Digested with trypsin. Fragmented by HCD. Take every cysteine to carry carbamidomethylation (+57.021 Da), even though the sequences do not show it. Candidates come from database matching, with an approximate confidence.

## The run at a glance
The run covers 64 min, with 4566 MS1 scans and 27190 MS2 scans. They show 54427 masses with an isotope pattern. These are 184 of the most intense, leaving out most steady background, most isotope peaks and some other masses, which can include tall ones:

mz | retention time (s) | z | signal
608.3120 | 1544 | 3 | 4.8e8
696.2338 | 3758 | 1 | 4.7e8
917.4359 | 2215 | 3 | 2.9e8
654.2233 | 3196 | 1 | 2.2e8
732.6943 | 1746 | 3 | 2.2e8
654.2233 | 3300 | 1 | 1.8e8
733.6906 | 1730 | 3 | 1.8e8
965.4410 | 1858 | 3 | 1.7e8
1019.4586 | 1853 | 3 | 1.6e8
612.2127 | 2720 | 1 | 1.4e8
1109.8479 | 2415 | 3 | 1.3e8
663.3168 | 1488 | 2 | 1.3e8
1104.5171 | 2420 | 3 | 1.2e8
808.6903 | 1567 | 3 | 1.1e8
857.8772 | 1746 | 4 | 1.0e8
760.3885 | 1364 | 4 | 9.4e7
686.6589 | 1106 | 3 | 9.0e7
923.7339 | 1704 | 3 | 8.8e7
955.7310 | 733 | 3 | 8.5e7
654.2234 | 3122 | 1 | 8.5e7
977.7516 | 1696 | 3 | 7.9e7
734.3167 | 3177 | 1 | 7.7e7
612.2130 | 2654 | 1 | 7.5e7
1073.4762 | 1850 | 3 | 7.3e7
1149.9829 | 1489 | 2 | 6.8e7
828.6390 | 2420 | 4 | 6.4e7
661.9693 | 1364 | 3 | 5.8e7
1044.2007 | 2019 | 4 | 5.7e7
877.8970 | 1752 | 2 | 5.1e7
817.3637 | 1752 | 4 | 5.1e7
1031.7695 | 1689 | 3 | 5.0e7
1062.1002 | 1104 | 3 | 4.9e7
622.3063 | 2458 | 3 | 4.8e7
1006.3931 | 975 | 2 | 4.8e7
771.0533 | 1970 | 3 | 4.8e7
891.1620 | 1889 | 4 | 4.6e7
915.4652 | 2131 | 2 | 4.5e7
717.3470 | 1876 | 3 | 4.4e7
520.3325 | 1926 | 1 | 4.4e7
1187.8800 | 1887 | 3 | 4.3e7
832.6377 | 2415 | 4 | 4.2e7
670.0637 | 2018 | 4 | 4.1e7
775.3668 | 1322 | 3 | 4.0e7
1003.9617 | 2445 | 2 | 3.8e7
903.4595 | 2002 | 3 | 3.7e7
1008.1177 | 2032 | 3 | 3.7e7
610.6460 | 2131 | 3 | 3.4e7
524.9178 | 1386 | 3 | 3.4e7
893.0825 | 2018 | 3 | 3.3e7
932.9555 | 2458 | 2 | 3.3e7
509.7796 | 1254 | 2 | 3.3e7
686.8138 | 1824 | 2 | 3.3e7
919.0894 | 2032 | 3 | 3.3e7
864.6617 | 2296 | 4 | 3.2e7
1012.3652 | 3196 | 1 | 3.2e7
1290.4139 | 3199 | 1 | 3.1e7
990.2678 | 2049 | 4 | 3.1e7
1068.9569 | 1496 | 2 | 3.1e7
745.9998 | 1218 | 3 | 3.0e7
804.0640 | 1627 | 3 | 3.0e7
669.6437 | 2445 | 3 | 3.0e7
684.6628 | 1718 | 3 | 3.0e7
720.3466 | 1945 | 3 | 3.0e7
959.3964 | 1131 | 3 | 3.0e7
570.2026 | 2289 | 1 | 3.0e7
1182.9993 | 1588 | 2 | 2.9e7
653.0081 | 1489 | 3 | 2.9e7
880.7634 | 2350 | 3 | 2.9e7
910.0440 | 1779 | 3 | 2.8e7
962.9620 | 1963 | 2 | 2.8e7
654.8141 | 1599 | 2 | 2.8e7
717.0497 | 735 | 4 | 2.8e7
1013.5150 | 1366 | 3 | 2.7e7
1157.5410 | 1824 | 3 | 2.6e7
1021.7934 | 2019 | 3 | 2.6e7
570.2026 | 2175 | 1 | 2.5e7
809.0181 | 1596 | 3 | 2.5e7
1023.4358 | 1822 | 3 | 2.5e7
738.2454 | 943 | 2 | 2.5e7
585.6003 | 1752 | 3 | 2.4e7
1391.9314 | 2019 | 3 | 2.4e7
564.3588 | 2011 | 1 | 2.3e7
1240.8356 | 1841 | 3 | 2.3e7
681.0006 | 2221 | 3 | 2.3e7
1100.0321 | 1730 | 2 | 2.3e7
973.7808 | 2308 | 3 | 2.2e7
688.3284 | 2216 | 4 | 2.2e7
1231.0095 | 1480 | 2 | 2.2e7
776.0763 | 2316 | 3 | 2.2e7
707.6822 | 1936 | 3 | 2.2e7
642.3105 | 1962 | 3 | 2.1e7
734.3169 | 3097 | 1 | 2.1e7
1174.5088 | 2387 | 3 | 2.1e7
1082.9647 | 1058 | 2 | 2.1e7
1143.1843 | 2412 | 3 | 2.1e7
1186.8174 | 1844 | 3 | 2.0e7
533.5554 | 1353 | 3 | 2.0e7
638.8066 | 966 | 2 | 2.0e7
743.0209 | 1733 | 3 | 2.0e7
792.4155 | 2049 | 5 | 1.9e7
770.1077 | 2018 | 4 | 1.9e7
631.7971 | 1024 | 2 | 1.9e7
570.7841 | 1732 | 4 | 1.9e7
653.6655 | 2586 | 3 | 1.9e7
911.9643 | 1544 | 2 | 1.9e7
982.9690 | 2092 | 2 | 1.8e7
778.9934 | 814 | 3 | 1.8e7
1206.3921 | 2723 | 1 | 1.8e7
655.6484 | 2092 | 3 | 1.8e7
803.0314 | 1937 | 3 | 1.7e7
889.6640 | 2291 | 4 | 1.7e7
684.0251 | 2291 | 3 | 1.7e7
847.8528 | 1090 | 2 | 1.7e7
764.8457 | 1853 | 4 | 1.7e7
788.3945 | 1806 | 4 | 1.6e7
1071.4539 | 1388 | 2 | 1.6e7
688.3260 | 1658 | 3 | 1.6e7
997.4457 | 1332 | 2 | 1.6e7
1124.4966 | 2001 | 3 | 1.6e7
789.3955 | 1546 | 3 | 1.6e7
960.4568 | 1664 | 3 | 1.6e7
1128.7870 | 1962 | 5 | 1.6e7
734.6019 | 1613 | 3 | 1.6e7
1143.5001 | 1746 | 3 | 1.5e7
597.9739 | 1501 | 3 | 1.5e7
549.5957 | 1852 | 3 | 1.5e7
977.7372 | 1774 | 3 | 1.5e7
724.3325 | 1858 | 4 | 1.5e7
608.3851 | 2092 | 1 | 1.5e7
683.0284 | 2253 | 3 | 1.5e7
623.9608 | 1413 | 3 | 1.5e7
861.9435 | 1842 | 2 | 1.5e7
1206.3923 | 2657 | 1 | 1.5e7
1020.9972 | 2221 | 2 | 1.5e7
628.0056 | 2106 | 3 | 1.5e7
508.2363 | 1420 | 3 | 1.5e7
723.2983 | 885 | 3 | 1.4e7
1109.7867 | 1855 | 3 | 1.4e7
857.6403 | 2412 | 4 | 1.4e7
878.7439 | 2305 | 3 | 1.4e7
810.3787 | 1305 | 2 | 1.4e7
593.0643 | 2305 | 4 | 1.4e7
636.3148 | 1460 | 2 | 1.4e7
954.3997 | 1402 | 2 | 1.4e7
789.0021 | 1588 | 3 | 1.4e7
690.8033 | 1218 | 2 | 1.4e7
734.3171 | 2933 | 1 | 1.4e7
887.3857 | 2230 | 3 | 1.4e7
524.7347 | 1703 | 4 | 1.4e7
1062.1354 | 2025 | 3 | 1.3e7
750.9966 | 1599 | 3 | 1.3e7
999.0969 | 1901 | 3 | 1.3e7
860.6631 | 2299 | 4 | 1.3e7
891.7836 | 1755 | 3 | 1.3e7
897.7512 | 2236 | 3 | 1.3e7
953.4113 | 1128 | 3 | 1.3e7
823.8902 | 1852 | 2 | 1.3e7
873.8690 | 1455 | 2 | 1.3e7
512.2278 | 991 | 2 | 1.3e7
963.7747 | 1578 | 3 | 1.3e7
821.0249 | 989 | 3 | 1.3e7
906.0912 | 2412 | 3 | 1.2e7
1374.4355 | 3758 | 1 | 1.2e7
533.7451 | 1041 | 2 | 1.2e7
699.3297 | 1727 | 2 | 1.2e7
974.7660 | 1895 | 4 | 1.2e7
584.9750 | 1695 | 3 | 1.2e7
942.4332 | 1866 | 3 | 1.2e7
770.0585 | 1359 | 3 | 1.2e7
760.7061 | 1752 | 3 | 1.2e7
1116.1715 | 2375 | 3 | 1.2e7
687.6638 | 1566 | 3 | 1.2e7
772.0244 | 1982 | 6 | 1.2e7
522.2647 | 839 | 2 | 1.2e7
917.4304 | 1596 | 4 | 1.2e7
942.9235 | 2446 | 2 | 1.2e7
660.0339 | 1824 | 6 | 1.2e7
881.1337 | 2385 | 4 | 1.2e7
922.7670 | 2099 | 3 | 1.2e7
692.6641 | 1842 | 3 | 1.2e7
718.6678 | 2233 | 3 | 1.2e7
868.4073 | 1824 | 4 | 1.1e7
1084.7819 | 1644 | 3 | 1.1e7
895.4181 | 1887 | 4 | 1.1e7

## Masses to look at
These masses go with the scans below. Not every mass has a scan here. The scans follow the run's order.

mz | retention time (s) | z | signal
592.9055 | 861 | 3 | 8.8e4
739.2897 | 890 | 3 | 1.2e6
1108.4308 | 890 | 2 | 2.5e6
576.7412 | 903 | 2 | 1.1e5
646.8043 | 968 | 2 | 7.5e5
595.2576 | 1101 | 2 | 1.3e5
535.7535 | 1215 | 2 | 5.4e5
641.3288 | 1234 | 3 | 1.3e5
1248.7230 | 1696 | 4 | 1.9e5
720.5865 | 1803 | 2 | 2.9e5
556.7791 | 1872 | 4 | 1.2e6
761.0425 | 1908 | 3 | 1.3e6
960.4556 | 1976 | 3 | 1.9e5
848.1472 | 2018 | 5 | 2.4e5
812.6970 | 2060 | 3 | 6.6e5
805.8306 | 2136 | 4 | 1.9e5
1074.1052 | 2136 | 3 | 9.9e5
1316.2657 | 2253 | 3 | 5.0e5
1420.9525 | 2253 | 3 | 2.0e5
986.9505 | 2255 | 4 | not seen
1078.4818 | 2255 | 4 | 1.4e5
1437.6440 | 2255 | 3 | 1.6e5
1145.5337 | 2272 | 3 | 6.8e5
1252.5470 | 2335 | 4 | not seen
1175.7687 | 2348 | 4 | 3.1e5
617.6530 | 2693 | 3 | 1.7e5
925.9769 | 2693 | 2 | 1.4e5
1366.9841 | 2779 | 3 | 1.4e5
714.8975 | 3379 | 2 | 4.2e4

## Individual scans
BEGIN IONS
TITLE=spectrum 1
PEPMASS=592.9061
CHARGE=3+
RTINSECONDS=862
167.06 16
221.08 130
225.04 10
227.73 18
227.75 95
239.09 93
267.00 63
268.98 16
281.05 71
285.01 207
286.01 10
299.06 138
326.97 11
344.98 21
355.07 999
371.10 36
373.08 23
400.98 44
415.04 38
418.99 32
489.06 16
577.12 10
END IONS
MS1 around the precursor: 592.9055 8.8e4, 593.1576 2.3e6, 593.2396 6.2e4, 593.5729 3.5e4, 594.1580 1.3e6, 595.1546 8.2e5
Putative IDs:
1. ASQEAEGCSHCPSNSR - 60%
Peak identities: none made

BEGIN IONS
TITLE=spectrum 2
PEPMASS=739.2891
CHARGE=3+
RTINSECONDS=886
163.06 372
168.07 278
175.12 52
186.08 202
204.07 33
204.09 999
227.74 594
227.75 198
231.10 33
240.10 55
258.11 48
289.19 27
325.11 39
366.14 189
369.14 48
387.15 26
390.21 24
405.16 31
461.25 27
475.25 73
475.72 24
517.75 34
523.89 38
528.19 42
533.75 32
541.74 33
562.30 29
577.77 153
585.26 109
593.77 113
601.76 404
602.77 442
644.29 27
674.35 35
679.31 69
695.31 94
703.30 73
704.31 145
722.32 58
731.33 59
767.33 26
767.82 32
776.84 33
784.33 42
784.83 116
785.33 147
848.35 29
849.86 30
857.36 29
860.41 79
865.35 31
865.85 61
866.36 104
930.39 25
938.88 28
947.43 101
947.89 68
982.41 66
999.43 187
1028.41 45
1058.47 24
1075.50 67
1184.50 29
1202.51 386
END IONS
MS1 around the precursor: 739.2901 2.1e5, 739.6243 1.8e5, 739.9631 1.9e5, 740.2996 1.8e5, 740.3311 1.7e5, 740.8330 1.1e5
Putative IDs:
1. YN(+1216.42)CTATNR - 90%
Peak identities:
168.07 → HexNAc-2H2O oxonium
175.12 → y1
186.08 → HexNAc-H2O oxonium
204.09 → HexNAc oxonium
366.14 → HexHexNAc oxonium
390.21 → y3
461.25 → y4
528.19 → Hex2HexNAc oxonium
562.30 → y5
601.76 → Y1++
703.30 → Y2++
704.31 → y6-H2O
722.32 → y6
784.33 → Y3++
865.35 → Y4++
865.85 → Y4++ isotope
866.36 → Y4++ 2nd isotope
999.43 → Y0
1202.51 → Y1

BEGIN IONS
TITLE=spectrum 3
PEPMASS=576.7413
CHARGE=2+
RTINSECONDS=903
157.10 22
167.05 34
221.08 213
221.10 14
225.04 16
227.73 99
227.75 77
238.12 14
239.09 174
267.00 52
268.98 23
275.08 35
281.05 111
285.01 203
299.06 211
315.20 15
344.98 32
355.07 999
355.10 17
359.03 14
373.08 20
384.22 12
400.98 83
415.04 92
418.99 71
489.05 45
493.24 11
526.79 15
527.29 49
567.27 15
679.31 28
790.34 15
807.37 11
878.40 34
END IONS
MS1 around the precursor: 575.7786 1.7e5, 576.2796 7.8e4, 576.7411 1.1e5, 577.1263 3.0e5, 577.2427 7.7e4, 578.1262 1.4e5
Putative IDs:
1. NCAQGEGSMAK - 90%
Peak identities:
238.12 → y5-H2O++
275.08 → b2
493.24 → y5
679.31 → y7
790.34 → y8-NH3
807.37 → y8
878.40 → y9

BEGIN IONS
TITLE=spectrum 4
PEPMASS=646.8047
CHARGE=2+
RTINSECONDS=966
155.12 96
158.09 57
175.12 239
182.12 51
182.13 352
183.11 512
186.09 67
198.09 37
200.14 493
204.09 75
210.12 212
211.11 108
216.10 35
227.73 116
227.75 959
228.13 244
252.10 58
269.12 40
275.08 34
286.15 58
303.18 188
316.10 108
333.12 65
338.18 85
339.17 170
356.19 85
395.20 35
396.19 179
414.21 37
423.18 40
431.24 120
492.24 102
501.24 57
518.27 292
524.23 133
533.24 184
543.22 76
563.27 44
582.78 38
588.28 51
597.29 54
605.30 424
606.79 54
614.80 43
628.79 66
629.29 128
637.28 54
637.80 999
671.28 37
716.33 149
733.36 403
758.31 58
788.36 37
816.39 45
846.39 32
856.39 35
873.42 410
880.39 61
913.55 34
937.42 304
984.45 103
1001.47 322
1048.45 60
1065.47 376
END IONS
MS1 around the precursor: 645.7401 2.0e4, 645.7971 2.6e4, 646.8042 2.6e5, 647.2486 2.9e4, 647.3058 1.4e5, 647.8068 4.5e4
Putative IDs:
1. QVQGM(+15.99)QSSQQR - 99%
Peak identities:
158.09 → y1-NH3
175.12 → y1
186.09 → internal QG
198.09 → internal QS-H2O
200.14 → a2
210.12 → b2-H2O
211.11 → b2-NH3
216.10 → internal QS
228.13 → b2
286.15 → y2-NH3
303.18 → y2
333.12 → internal QGM(+15.99)
338.18 → b3-H2O
339.17 → b3-NH3
356.19 → b3
395.20 → b4-H2O
396.19 → b4-NH3
414.21 → y3-NH3
431.24 → y3
501.24 → y4-NH3
518.27 → y4
524.23 → y9-H2O++
533.24 → y9++
543.22 → b5-NH3
582.78 → y10++
588.28 → y5-NH3
605.30 → y5
614.80 → parent-CH4SO++
637.80 → parent-H2O++
671.28 → b6-NH3
716.33 → y6-NH3
733.36 → y6
758.31 → b7-NH3
816.39 → y7-CH4SO
873.42 → y8-CH4SO
880.39 → y7
937.42 → y8
1001.47 → y9-CH4SO
1048.45 → y9-NH3
1065.47 → y9

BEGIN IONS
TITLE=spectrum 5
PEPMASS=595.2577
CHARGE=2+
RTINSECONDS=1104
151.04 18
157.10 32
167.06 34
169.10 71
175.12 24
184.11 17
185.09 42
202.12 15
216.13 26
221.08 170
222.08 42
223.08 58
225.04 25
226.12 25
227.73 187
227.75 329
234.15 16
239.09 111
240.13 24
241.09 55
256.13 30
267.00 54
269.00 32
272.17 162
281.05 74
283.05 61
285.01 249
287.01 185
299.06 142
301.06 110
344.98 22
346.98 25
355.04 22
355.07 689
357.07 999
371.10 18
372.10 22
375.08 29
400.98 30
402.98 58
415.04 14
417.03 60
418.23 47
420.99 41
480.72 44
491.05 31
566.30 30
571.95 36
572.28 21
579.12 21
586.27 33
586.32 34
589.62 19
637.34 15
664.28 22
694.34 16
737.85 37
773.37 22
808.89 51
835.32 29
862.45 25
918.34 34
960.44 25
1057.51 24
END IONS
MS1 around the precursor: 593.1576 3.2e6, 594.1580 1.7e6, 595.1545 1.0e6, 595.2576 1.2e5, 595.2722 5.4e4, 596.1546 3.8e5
Putative IDs:
1. SPAVCCQDPR - 90%
Peak identities:
157.10 → a2
175.12 → y1
185.09 → b2
256.13 → b3
272.17 → y2
835.32 → y6
918.34 → b8

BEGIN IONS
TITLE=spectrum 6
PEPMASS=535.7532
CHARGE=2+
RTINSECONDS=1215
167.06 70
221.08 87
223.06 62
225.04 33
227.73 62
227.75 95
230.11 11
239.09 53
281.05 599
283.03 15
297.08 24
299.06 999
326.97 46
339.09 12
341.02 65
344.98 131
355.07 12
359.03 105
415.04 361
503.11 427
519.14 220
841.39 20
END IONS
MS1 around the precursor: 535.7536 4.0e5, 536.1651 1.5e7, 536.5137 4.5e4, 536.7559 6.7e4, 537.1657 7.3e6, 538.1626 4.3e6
Putative IDs:
1. TQSIYDDTK - 60%
Peak identities:
230.11 → b2
841.39 → y7

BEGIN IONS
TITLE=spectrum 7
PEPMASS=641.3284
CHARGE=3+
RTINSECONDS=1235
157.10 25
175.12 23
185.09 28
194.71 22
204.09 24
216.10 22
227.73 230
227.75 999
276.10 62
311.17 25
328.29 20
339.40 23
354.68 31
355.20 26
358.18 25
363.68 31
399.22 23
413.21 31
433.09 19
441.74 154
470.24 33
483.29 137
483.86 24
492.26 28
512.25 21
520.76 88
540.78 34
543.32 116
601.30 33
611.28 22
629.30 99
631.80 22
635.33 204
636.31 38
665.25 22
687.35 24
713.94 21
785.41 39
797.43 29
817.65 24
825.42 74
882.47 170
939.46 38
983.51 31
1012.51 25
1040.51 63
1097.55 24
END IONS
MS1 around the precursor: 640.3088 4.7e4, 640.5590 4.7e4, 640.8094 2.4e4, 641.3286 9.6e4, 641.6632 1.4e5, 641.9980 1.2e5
Putative IDs:
1. NSRPSSPVNTPSSQPPAAK - 90%
Peak identities:
157.10 → internal PS-CO
185.09 → internal PS
216.10 → internal NT
311.17 → internal PVN
354.68 → b7-H2O++
358.18 → b3
363.68 → b7++
413.21 → b8++
441.74 → y9++
470.24 → b9++
483.29 → y5
492.26 → y10++
512.25 → b10-NH3++
520.76 → b10++
601.30 → a6
611.28 → b6-H2O
629.30 → b6
635.33 → parent-H2O+++
785.41 → y8
797.43 → a8
825.42 → b8
882.47 → y9
939.46 → b9
983.51 → y10
1012.51 → a10
1040.51 → b10
1097.55 → y11

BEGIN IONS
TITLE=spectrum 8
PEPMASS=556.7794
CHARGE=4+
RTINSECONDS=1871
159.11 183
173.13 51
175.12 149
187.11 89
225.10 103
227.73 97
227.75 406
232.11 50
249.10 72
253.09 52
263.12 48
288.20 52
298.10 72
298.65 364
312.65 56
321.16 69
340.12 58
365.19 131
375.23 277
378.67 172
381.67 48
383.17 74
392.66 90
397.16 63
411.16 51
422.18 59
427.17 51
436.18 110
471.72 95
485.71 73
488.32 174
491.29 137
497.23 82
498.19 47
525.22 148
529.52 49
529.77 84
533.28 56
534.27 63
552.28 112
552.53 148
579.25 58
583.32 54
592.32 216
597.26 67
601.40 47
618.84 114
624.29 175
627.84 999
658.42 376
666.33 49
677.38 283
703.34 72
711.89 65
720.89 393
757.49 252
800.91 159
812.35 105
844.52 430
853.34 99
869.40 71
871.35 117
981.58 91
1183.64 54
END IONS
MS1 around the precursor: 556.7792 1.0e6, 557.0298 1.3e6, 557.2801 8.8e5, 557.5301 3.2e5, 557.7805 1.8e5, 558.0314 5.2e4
Putative IDs:
1. VQHCVCSVASDHSVGLLSLR - 99%
Peak identities:
159.11 → internal SV-CO
175.12 → y1
187.11 → internal SV
225.10 → internal HS
253.09 → internal DH
263.12 → b4++
288.20 → y2
298.10 → internal HC
312.65 → b5++
340.12 → internal SDH
365.19 → b3
375.23 → y3
392.66 → b6++
397.16 → internal HCV
411.16 → internal ASDH
427.17 → b7-H2O++
436.18 → b7++
485.71 → b8++
488.32 → y4
491.29 → y9++
497.23 → a4
525.22 → b4
534.27 → y15+++
552.28 → parent-H2O++++
552.53 → parent-NH3++++
583.32 → y11-H2O++
592.32 → y11++
601.40 → y5
618.84 → y12-H2O++
624.29 → b5
627.84 → y12++
658.42 → y6
666.33 → y18+++
677.38 → y13++
711.89 → y14-H2O++
720.89 → y14++
757.49 → y7
800.91 → y15++
812.35 → b15++
844.52 → y8
853.34 → b7-H2O
871.35 → b7
981.58 → y9
1183.64 → y11

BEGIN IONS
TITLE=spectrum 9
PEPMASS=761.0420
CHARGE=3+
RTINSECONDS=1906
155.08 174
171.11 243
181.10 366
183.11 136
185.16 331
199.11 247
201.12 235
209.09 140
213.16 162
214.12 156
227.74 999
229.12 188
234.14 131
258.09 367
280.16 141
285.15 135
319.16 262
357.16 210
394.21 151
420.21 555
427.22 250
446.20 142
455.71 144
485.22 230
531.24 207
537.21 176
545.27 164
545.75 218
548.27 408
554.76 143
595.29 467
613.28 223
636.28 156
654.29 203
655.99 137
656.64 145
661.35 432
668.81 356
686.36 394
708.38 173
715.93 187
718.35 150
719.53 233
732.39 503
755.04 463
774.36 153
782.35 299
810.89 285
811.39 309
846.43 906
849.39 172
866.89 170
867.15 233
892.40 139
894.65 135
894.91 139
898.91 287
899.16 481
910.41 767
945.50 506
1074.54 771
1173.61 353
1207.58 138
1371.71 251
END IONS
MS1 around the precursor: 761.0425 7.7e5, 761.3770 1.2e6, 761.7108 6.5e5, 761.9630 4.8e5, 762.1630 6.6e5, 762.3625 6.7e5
Putative IDs:
1. EPAPCVQQPTVEVNALQTGDK - 99%
Peak identities:
183.11 → internal TV-H2O
199.11 → a2
201.12 → internal TV
209.09 → b2-H2O
214.12 → internal VN
229.12 → internal VE
258.09 → internal PC
285.15 → internal VNA
319.16 → y3
357.16 → internal PCV
420.21 → y4
427.22 → internal PTVE
485.22 → internal PCVQ
531.24 → y5-NH3
537.21 → b5-H2O
548.27 → y5
613.28 → internal PCVQQ
636.28 → b6-H2O
654.29 → b6
661.35 → y6
686.36 → y13++
732.39 → y7
755.04 → parent-H2O+++
782.35 → b7
846.43 → y8
892.40 → b8-H2O
910.41 → b8
945.50 → y9
1074.54 → y10
1173.61 → y11
1207.58 → b11
1371.71 → y13

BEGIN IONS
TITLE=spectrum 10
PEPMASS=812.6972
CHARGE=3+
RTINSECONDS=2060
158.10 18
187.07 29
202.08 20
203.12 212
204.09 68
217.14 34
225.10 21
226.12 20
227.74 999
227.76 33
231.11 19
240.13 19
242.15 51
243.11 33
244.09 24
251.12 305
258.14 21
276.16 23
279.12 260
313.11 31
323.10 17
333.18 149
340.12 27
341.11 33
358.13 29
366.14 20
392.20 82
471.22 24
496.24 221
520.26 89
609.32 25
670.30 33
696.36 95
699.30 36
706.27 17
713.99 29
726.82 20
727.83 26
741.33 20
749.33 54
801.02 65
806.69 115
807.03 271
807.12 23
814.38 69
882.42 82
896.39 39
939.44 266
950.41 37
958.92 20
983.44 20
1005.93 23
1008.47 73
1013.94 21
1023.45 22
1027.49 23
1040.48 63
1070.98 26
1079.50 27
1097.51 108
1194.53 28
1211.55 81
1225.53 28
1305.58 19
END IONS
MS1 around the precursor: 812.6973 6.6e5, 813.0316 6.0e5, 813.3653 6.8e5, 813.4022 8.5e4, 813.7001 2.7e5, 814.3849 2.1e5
Putative IDs:
1. FMIQGGDFSNQNGTGGESIYGEK - 99%
Peak identities:
187.07 → internal GE
202.08 → internal SN
242.15 → internal IQ
243.11 → internal NQ
244.09 → internal GGE
251.12 → a2
258.14 → y2-H2O
276.16 → y2
279.12 → b2
333.18 → y3
358.13 → internal QGGD
392.20 → b3
496.24 → y4
520.26 → b4
609.32 → y5
696.36 → y6
749.33 → b7
806.69 → parent-H2O+++
807.03 → parent-NH3+++
882.42 → y8
896.39 → b8
939.44 → y9
950.41 → y19-NH3++
958.92 → y19++
1013.94 → y20-H2O++
1040.48 → y10
1097.51 → y11
1194.53 → y12-NH3
1211.55 → y12
1225.53 → b11

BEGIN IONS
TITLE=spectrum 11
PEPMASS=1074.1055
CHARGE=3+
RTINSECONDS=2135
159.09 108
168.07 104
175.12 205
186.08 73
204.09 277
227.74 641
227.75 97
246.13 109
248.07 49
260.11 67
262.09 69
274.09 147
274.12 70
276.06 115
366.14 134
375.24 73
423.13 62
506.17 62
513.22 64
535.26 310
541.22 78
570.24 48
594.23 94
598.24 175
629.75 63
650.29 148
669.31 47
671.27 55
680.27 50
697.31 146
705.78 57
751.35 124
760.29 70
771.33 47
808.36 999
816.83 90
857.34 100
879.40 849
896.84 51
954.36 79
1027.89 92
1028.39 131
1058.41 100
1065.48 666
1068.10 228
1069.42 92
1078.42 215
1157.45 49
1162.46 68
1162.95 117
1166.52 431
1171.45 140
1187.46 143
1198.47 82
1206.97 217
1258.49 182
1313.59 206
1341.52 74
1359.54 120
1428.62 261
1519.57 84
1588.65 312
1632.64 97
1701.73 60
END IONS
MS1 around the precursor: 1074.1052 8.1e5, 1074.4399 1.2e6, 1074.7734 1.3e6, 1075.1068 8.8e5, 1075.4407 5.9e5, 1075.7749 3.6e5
Putative IDs:
1. VCSGHGVCSNEATCICDFTWAGTDCSIR - 99%
Peak identities:
159.09 → W immonium
175.12 → y1
246.13 → internal CI-CO
248.07 → internal CS
260.11 → b2
262.09 → internal TC
274.12 → internal CI
276.06 → internal CD
375.24 → y3
423.13 → internal CDF
513.22 → a5
535.26 → y4
541.22 → b5
570.24 → a6
594.23 → b11++
598.24 → b6
629.75 → b12++
650.29 → y5
669.31 → a7
671.27 → b13-H2O++
680.27 → b13++
697.31 → b7
751.35 → y6
760.29 → b14++
808.36 → y7
816.83 → b15++
857.34 → b8
879.40 → y8
896.84 → b16++
954.36 → b17++
1027.89 → b18++
1028.39 → b18++ isotope
1058.41 → b10
1065.48 → y9
1068.10 → parent-H2O+++
1069.42 → b19-H2O++
1078.42 → b19++
1162.46 → b20-H2O++
1162.95 → b20-NH3++
1166.52 → y10
1171.45 → b20++
1187.46 → b11
1206.97 → b21++
1258.49 → b12
1313.59 → y11
1341.52 → b13-H2O
1359.54 → b13
1428.62 → y12
1519.57 → b14
1588.65 → y13
1632.64 → b15
1701.73 → y14

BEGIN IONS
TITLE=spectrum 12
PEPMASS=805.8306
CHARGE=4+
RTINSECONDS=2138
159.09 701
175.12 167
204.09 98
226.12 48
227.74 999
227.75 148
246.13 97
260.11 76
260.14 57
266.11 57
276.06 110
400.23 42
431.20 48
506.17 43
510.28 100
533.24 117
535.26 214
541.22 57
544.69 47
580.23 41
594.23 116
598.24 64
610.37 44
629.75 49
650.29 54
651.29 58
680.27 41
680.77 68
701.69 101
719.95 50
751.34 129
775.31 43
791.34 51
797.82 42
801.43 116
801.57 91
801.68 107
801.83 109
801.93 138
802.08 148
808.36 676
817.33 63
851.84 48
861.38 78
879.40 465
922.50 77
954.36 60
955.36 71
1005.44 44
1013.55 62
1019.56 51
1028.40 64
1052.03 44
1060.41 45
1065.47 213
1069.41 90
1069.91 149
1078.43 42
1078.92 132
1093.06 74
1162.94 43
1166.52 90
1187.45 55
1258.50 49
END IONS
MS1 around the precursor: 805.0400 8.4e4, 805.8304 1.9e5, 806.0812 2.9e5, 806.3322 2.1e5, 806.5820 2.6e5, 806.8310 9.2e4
Same neutral mass as scan 11, in a different charge state and at about the same time. Shared peaks include scan 11's y1, y4, y5, y6, y7, y8, y9 and y10.
Putative IDs:
1. VCSGHGVCSNEATCICDFTWAGTDCSIR - 99%
Peak identities:
159.09 → W immonium
175.12 → y1
260.11 → b2
276.06 → internal CD
431.20 → y8-H2O++
533.24 → y9++
535.26 → y4
541.22 → b5
580.23 → b6-H2O
594.23 → b11++
598.24 → b6
629.75 → b12++
650.29 → y5
680.27 → b13++
751.34 → y6
791.34 → y7-NH3
801.57 → parent-NH3++++
801.83 → parent-NH3++++ isotope
802.08 → parent-NH3++++ 2nd isotope
808.36 → y7
861.38 → y8-H2O
879.40 → y8
954.36 → b17++
1065.47 → y9
1069.41 → b19-H2O++
1069.91 → b19-NH3++
1078.43 → b19++
1162.94 → b20-NH3++
1166.52 → y10
1187.45 → b11
1258.50 → b12

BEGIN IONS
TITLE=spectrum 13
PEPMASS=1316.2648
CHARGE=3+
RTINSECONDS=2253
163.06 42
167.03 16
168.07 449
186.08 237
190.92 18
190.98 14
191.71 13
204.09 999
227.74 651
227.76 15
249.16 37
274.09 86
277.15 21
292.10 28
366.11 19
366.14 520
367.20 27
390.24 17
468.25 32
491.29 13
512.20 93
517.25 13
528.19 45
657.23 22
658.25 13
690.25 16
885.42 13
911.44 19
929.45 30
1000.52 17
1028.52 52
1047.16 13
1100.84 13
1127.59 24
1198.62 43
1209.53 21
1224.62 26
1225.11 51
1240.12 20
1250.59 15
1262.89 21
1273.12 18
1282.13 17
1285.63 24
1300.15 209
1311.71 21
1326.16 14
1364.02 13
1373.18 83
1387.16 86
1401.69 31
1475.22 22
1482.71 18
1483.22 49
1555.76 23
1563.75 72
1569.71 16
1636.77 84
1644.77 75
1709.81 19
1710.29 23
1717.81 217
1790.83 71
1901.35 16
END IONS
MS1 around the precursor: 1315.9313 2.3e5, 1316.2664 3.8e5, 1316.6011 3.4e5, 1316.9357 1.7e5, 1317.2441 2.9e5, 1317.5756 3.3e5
Putative IDs:
1. YIITWDHVVALSNESTVTGYK, glycosylated (about 1550 Da of glycan, composition uncertain), taking the precursor as the M+1 isotope peak - 90%
Peak identities:
168.07 → HexNAc-2H2O oxonium
186.08 → HexNAc-H2O oxonium
204.09 → HexNAc oxonium
249.16 → a2
277.15 → b2
366.14 → HexHexNAc oxonium
367.20 → y3
390.24 → b3
468.25 → y4
491.29 → b4
512.20 → HexHexNAcFuc oxonium
528.19 → Hex2HexNAc oxonium
911.44 → b7-H2O
929.45 → b7
1000.52 → a8
1028.52 → b8
1127.59 → b9
1198.62 → b10
1300.15 → Y1++
1311.71 → b11
1373.18 → Y1+Fuc++
1401.69 → Y2++
1482.71 → Y3++
1483.22 → Y3++ isotope
1563.75 → Y4++
1644.77 → Y5++

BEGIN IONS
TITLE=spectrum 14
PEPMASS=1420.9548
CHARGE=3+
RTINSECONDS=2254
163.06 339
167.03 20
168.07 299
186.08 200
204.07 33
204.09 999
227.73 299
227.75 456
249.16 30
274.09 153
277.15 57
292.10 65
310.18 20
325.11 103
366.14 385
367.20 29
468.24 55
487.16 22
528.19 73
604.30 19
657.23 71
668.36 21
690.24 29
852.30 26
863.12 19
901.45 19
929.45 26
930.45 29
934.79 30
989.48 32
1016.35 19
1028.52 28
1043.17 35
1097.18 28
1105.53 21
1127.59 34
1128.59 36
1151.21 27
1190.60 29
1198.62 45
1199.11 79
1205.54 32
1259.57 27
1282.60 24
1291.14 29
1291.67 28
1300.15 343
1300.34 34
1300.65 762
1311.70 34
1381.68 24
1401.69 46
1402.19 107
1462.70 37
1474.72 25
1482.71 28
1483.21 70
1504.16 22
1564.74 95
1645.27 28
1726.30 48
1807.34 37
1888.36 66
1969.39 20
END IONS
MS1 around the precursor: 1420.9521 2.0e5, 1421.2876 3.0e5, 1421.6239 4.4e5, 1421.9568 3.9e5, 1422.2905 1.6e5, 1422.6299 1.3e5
Putative IDs:
1. YIITWDHVVALSNESTVTGYK, glycosylated (about 1865 Da of glycan, composition uncertain) - 90%
Peak identities:
168.07 → HexNAc-2H2O oxonium
186.08 → HexNAc-H2O oxonium
204.09 → HexNAc oxonium
249.16 → a2
277.15 → b2
310.18 → y2
366.14 → HexHexNAc oxonium
367.20 → y3
468.24 → y4
528.19 → Hex2HexNAc oxonium
668.36 → y6
901.45 → a7
929.45 → b7
930.45 → b7 isotope
934.79 → Y2+++
1028.52 → b8
1127.59 → b9
1128.59 → b9 isotope
1198.62 → b10
1300.15 → Y1++
1300.65 → Y1++ isotope
1311.70 → b11
1401.69 → Y2++
1402.19 → Y2++ isotope
1482.71 → Y3++
1483.21 → Y3++ isotope

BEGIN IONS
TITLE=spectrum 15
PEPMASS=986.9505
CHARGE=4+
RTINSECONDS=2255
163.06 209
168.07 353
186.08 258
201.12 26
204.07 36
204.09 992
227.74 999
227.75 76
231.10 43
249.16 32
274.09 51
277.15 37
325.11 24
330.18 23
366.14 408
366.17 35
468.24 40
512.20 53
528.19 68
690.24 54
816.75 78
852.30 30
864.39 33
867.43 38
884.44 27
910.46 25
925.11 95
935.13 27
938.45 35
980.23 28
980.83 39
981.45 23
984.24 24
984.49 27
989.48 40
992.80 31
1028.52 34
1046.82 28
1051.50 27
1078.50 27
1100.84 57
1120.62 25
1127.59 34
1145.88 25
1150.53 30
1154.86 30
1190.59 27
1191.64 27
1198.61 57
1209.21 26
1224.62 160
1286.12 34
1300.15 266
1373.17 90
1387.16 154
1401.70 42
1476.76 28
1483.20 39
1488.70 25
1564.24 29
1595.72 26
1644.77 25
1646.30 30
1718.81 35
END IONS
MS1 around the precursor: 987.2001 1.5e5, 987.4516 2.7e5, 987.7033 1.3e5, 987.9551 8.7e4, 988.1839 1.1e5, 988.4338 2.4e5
Putative IDs:
1. YIITWDHVVALSNESTVTGYK, glycosylated (about 1549 Da of glycan, composition uncertain) - 90%
Peak identities:
168.07 → HexNAc-2H2O oxonium
186.08 → HexNAc-H2O oxonium
201.12 → internal LS
204.09 → HexNAc oxonium
249.16 → a2
274.09 → NeuAc-H2O oxonium
277.15 → b2
366.14 → HexHexNAc oxonium
468.24 → y4
528.19 → Hex2HexNAc oxonium
884.44 → y8
981.45 → y9-NH3
1028.52 → b8
1127.59 → b9
1198.61 → b10
1300.15 → Y1++
1401.70 → Y2++
1644.77 → Y5++

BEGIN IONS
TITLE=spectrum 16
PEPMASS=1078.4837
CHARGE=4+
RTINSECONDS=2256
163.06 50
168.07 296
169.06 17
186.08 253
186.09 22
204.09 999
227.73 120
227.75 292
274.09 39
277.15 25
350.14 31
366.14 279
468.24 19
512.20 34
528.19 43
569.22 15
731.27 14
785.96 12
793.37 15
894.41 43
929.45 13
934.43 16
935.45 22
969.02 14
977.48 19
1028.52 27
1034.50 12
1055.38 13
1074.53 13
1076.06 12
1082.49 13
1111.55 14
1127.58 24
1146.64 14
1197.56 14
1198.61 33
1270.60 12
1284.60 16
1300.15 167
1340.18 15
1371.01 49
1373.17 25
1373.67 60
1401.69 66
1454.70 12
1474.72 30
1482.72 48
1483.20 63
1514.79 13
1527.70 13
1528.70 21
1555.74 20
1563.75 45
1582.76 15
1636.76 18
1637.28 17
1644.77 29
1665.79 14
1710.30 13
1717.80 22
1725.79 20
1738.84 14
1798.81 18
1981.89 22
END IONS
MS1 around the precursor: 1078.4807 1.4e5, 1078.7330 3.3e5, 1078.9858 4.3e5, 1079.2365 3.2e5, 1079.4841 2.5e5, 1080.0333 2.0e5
Putative IDs:
1. YIITWDHVVALSNESTVTGYK with an N-glycan of about 1915 Da, composition not settled - 90%
Peak identities:
168.07 → HexNAc-2H2O oxonium
186.08 → HexNAc-H2O oxonium
204.09 → HexNAc oxonium
277.15 → b2
366.14 → HexHexNAc oxonium
468.24 → y4
512.20 → HexHexNAcFuc oxonium
528.19 → Hex2HexNAc oxonium
929.45 → b7
1028.52 → b8
1127.58 → b9
1198.61 → b10
1300.15 → Y1++
1373.17 → Y1+Fuc++
1373.67 → Y1+Fuc++ isotope
1401.69 → Y2++
1474.72 → Y2+Fuc++
1482.72 → Y3++
1563.75 → Y4++
1644.77 → Y5++

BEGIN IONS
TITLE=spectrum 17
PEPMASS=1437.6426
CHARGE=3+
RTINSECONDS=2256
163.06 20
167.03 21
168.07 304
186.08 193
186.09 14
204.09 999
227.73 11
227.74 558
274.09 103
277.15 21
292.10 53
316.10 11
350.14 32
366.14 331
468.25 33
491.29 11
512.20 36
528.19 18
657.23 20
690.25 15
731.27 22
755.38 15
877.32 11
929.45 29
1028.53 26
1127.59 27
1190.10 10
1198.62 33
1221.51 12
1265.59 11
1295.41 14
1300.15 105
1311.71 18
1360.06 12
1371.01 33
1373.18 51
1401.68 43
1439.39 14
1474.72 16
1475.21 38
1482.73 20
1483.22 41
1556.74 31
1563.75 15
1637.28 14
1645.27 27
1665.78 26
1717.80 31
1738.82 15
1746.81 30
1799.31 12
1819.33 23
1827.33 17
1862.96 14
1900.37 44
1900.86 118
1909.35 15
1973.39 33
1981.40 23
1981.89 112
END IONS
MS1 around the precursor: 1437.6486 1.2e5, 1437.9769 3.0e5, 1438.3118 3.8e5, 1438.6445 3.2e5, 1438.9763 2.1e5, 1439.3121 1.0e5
Putative IDs:
1. YIITWDHVVALSNESTVTGYK, glycosylated (about 1915 Da of glycan, composition uncertain) - 90%
Peak identities:
168.07 → HexNAc-2H2O oxonium
186.08 → HexNAc-H2O oxonium
204.09 → HexNAc oxonium
277.15 → b2
366.14 → HexHexNAc oxonium
468.25 → y4
491.29 → b4
512.20 → HexHexNAcFuc oxonium
528.19 → Hex2HexNAc oxonium
755.38 → y7
929.45 → b7
1028.53 → b8
1127.59 → b9
1198.62 → b10
1300.15 → Y1++
1311.71 → b11
1373.18 → Y1+Fuc++
1401.68 → Y2++
1474.72 → Y2+Fuc++
1475.21 → Y2+Fuc++ isotope
1482.73 → Y3++
1483.22 → Y3++ isotope
1563.75 → Y4++

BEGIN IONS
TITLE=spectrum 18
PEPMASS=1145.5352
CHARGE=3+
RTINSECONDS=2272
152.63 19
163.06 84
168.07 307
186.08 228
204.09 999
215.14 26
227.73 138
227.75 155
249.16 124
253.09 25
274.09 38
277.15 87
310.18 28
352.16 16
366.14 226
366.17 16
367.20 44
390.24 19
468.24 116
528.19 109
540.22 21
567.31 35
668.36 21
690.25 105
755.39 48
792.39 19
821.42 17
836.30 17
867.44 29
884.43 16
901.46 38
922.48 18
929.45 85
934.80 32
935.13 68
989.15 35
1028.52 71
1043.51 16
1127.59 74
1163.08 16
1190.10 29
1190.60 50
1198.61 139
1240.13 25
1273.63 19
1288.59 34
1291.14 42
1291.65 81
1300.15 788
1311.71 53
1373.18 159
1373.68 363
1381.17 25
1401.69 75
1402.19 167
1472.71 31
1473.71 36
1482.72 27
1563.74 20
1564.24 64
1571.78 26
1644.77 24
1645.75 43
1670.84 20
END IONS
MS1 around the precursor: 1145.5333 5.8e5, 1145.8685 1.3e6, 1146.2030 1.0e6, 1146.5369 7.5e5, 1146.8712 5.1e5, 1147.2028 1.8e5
Putative IDs:
1. YIITWDHVVALSN(+1038.38)ESTVTGYK - 90%
Peak identities:
168.07 → HexNAc-2H2O oxonium
186.08 → HexNAc-H2O oxonium
204.09 → HexNAc oxonium
215.14 → internal IT
249.16 → a2
253.09 → internal DH
277.15 → b2
310.18 → y2
352.16 → internal DHV
366.14 → HexHexNAc oxonium
367.20 → y3
390.24 → b3
468.24 → y4
528.19 → Hex2HexNAc oxonium
540.22 → internal TWDH
567.31 → y5
668.36 → y6
755.39 → y7
792.39 → b6
884.43 → y8
901.46 → a7
929.45 → b7
934.80 → Y2+++
935.13 → Y2+++ isotope
1028.52 → b8
1127.59 → b9
1198.61 → b10
1300.15 → Y1++
1311.71 → b11
1373.18 → Y1+Fuc++
1373.68 → Y1+Fuc++ isotope
1401.69 → Y2++
1402.19 → Y2++ isotope
1482.72 → Y3++
1563.74 → Y4++
1564.24 → Y4++ isotope
1644.77 → Y5++

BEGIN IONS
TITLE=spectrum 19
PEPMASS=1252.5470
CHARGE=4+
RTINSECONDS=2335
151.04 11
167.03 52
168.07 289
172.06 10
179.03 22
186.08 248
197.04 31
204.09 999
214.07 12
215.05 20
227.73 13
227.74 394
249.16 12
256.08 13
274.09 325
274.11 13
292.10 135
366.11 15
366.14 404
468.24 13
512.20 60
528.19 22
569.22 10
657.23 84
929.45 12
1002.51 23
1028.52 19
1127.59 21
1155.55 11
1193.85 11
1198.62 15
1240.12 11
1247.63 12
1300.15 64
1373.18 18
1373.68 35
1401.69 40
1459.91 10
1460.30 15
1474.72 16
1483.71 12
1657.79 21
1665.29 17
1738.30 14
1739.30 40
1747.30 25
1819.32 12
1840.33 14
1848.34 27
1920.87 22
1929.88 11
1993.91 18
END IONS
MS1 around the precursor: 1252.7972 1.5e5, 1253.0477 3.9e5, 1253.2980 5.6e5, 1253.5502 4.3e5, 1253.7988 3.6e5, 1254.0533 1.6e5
Putative IDs:
1. YIITWDHVVALSNESTVTGYK plus an N-glycan near 2611 Da; its composition is open - 90%
Peak identities:
168.07 → HexNAc-2H2O oxonium
186.08 → HexNAc-H2O oxonium
204.09 → HexNAc oxonium
249.16 → a2
274.09 → NeuAc-H2O oxonium
292.10 → NeuAc oxonium
366.14 → HexHexNAc oxonium
468.24 → y4
528.19 → Hex2HexNAc oxonium
657.23 → HexHexNAcNeuAc oxonium
929.45 → b7
1028.52 → b8
1127.59 → b9
1198.62 → b10
1300.15 → Y1++
1401.69 → Y2++

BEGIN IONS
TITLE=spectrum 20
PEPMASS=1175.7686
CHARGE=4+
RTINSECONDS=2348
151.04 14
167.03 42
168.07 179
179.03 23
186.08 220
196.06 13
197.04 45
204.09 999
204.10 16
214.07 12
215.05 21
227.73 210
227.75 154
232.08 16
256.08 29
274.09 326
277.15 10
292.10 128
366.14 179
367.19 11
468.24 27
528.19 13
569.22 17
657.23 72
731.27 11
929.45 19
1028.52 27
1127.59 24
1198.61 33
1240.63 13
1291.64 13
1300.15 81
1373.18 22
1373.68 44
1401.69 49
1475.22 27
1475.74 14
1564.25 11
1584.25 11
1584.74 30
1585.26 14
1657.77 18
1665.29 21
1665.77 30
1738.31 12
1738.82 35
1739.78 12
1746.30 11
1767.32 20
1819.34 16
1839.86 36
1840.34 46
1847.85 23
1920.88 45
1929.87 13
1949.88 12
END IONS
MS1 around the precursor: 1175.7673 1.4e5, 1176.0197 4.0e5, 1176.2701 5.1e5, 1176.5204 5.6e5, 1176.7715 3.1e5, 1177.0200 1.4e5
Putative IDs:
1. YIITWDHVVALSN(+2303.84)ESTVTGYK - 90%
Peak identities:
168.07 → HexNAc-2H2O oxonium
186.08 → HexNAc-H2O oxonium
204.09 → HexNAc oxonium
274.09 → NeuAc-H2O oxonium
277.15 → b2
292.10 → NeuAc oxonium
366.14 → HexHexNAc oxonium
367.19 → y3
468.24 → y4
528.19 → Hex2HexNAc oxonium
657.23 → HexHexNAcNeuAc oxonium
929.45 → b7
1028.52 → b8
1127.59 → b9
1198.61 → b10
1300.15 → Y1++
1373.18 → Y1+Fuc++
1373.68 → Y1+Fuc++ isotope
1401.69 → Y2++

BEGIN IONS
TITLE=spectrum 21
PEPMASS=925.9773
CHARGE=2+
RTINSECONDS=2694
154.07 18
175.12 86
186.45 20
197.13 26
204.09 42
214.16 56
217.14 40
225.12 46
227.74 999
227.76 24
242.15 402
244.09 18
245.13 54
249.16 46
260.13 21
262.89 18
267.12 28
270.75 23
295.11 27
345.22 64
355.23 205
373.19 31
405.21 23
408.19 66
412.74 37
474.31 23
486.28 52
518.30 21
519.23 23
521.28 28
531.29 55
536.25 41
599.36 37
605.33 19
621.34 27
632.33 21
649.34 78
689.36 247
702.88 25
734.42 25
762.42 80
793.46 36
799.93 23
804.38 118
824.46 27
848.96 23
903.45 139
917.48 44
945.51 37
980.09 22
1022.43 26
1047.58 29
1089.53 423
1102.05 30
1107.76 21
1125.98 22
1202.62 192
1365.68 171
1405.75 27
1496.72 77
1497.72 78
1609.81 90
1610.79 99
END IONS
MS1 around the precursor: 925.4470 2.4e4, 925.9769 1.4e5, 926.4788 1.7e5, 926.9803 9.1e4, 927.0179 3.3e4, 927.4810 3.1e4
Putative IDs:
1. IQLMYIWVDGTGEGLR - 99%
Peak identities:
175.12 → y1
214.16 → a2
217.14 → internal LM-CO
225.12 → b2-NH3
242.15 → b2
244.09 → internal GEG
245.13 → internal LM
267.12 → internal MY-CO
295.11 → internal MY
345.22 → y3
355.23 → b3
373.19 → internal QLM
408.19 → internal LMY
486.28 → b4
521.28 → internal LMYI
531.29 → y5
536.25 → internal QLMY
621.34 → a5
632.33 → y6
649.34 → b5
689.36 → y7
734.42 → a6
762.42 → b6
804.38 → y8
903.45 → y9
1047.58 → b8
1089.53 → y10
1202.62 → y11
1365.68 → y12
1496.72 → y13
1497.72 → y13 isotope
1609.81 → y14

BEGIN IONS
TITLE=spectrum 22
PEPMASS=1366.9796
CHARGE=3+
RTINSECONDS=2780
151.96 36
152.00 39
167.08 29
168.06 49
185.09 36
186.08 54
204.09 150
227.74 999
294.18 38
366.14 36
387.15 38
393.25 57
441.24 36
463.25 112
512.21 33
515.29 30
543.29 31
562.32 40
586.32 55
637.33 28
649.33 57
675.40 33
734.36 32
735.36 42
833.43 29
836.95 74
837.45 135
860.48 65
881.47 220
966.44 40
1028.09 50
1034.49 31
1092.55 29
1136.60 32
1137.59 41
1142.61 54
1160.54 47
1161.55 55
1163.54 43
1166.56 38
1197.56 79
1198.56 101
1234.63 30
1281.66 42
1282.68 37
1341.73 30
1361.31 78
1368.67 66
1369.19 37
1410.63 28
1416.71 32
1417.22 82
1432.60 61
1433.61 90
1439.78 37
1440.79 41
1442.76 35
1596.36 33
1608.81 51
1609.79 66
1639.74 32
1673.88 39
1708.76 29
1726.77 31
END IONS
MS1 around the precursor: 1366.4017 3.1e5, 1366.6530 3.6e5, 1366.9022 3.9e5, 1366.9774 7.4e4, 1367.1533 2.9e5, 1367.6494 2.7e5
Putative IDs:
1. QPLQFHVFDAEDGATSPSSDTFLGSTECTLGQIVSQTK - 60%
Peak identities:
463.25 → y4
562.32 → y5
675.40 → y6
734.36 → b6-NH3
833.43 → b7-NH3
860.48 → y8
1034.49 → y19-NH3++
1166.56 → b10-NH3
1234.63 → y11
1361.31 → parent-NH3+++
1410.63 → b12-NH3
1639.74 → b15-NH3
1726.77 → b16-NH3

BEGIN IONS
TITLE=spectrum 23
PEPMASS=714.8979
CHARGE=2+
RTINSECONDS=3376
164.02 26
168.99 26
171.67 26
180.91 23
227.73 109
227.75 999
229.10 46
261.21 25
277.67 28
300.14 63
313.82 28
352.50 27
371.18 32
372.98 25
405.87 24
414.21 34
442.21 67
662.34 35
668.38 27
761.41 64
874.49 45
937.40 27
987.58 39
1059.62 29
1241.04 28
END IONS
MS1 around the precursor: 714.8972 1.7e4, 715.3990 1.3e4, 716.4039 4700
Putative IDs:
1. GAAQNIIRASTGAAK - 60%
Peak identities:
442.21 → b5
668.38 → b7
761.41 → y8
874.49 → y9
987.58 → y10

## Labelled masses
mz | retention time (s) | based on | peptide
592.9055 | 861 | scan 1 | ASQEAEGCSHCPSNSR (uncertain)
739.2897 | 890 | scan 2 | YN(+1216.42)CTATNR
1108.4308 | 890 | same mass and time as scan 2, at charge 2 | YN(+1216.42)CTATNR
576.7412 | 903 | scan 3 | NCAQGEGSMAK
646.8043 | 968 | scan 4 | QVQGM(+15.99)QSSQQR
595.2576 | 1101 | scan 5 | SPAVCCQDPR
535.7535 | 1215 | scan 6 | TQSIYDDTK (uncertain)
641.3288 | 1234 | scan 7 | NSRPSSPVNTPSSQPPAAK
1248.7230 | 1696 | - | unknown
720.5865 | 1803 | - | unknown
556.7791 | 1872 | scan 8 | VQHCVCSVASDHSVGLLSLR
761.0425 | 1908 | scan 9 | EPAPCVQQPTVEVNALQTGDK
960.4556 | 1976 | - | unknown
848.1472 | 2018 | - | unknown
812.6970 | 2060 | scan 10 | FMIQGGDFSNQNGTGGESIYGEK
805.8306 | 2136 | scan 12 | VCSGHGVCSNEATCICDFTWAGTDCSIR
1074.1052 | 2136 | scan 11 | VCSGHGVCSNEATCICDFTWAGTDCSIR
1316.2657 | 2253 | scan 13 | YIITWDHVVALSNESTVTGYK, glycosylated (about 1550 Da of glycan, composition uncertain), taking the precursor as the M+1 isotope peak
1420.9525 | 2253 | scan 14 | YIITWDHVVALSNESTVTGYK, glycosylated (about 1865 Da of glycan, composition uncertain)
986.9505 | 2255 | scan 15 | YIITWDHVVALSNESTVTGYK with an N-glycan of about 1549 Da, composition not settled
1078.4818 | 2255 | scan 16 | YIITWDHVVALSNESTVTGYK, glycosylated (about 1915 Da of glycan, composition uncertain)
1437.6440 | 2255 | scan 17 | YIITWDHVVALSNESTVTGYK carrying about 1915 Da of N-glycan of unsettled composition
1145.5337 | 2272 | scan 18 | YIITWDHVVALSN(+1038.38)ESTVTGYK
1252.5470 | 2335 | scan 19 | YIITWDHVVALSNESTVTGYK with an N-glycan of about 2611 Da, composition not settled
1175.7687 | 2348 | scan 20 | YIITWDHVVALSN(+2303.84)ESTVTGYK
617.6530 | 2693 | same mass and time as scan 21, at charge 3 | IQLMYIWVDGTGEGLR
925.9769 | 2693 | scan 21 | IQLMYIWVDGTGEGLR
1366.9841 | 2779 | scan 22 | QPLQFHVFDAEDGATSPSSDTFLGSTECTLGQIVSQTK (uncertain)
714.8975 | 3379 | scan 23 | GAAQNIIRASTGAAK (uncertain)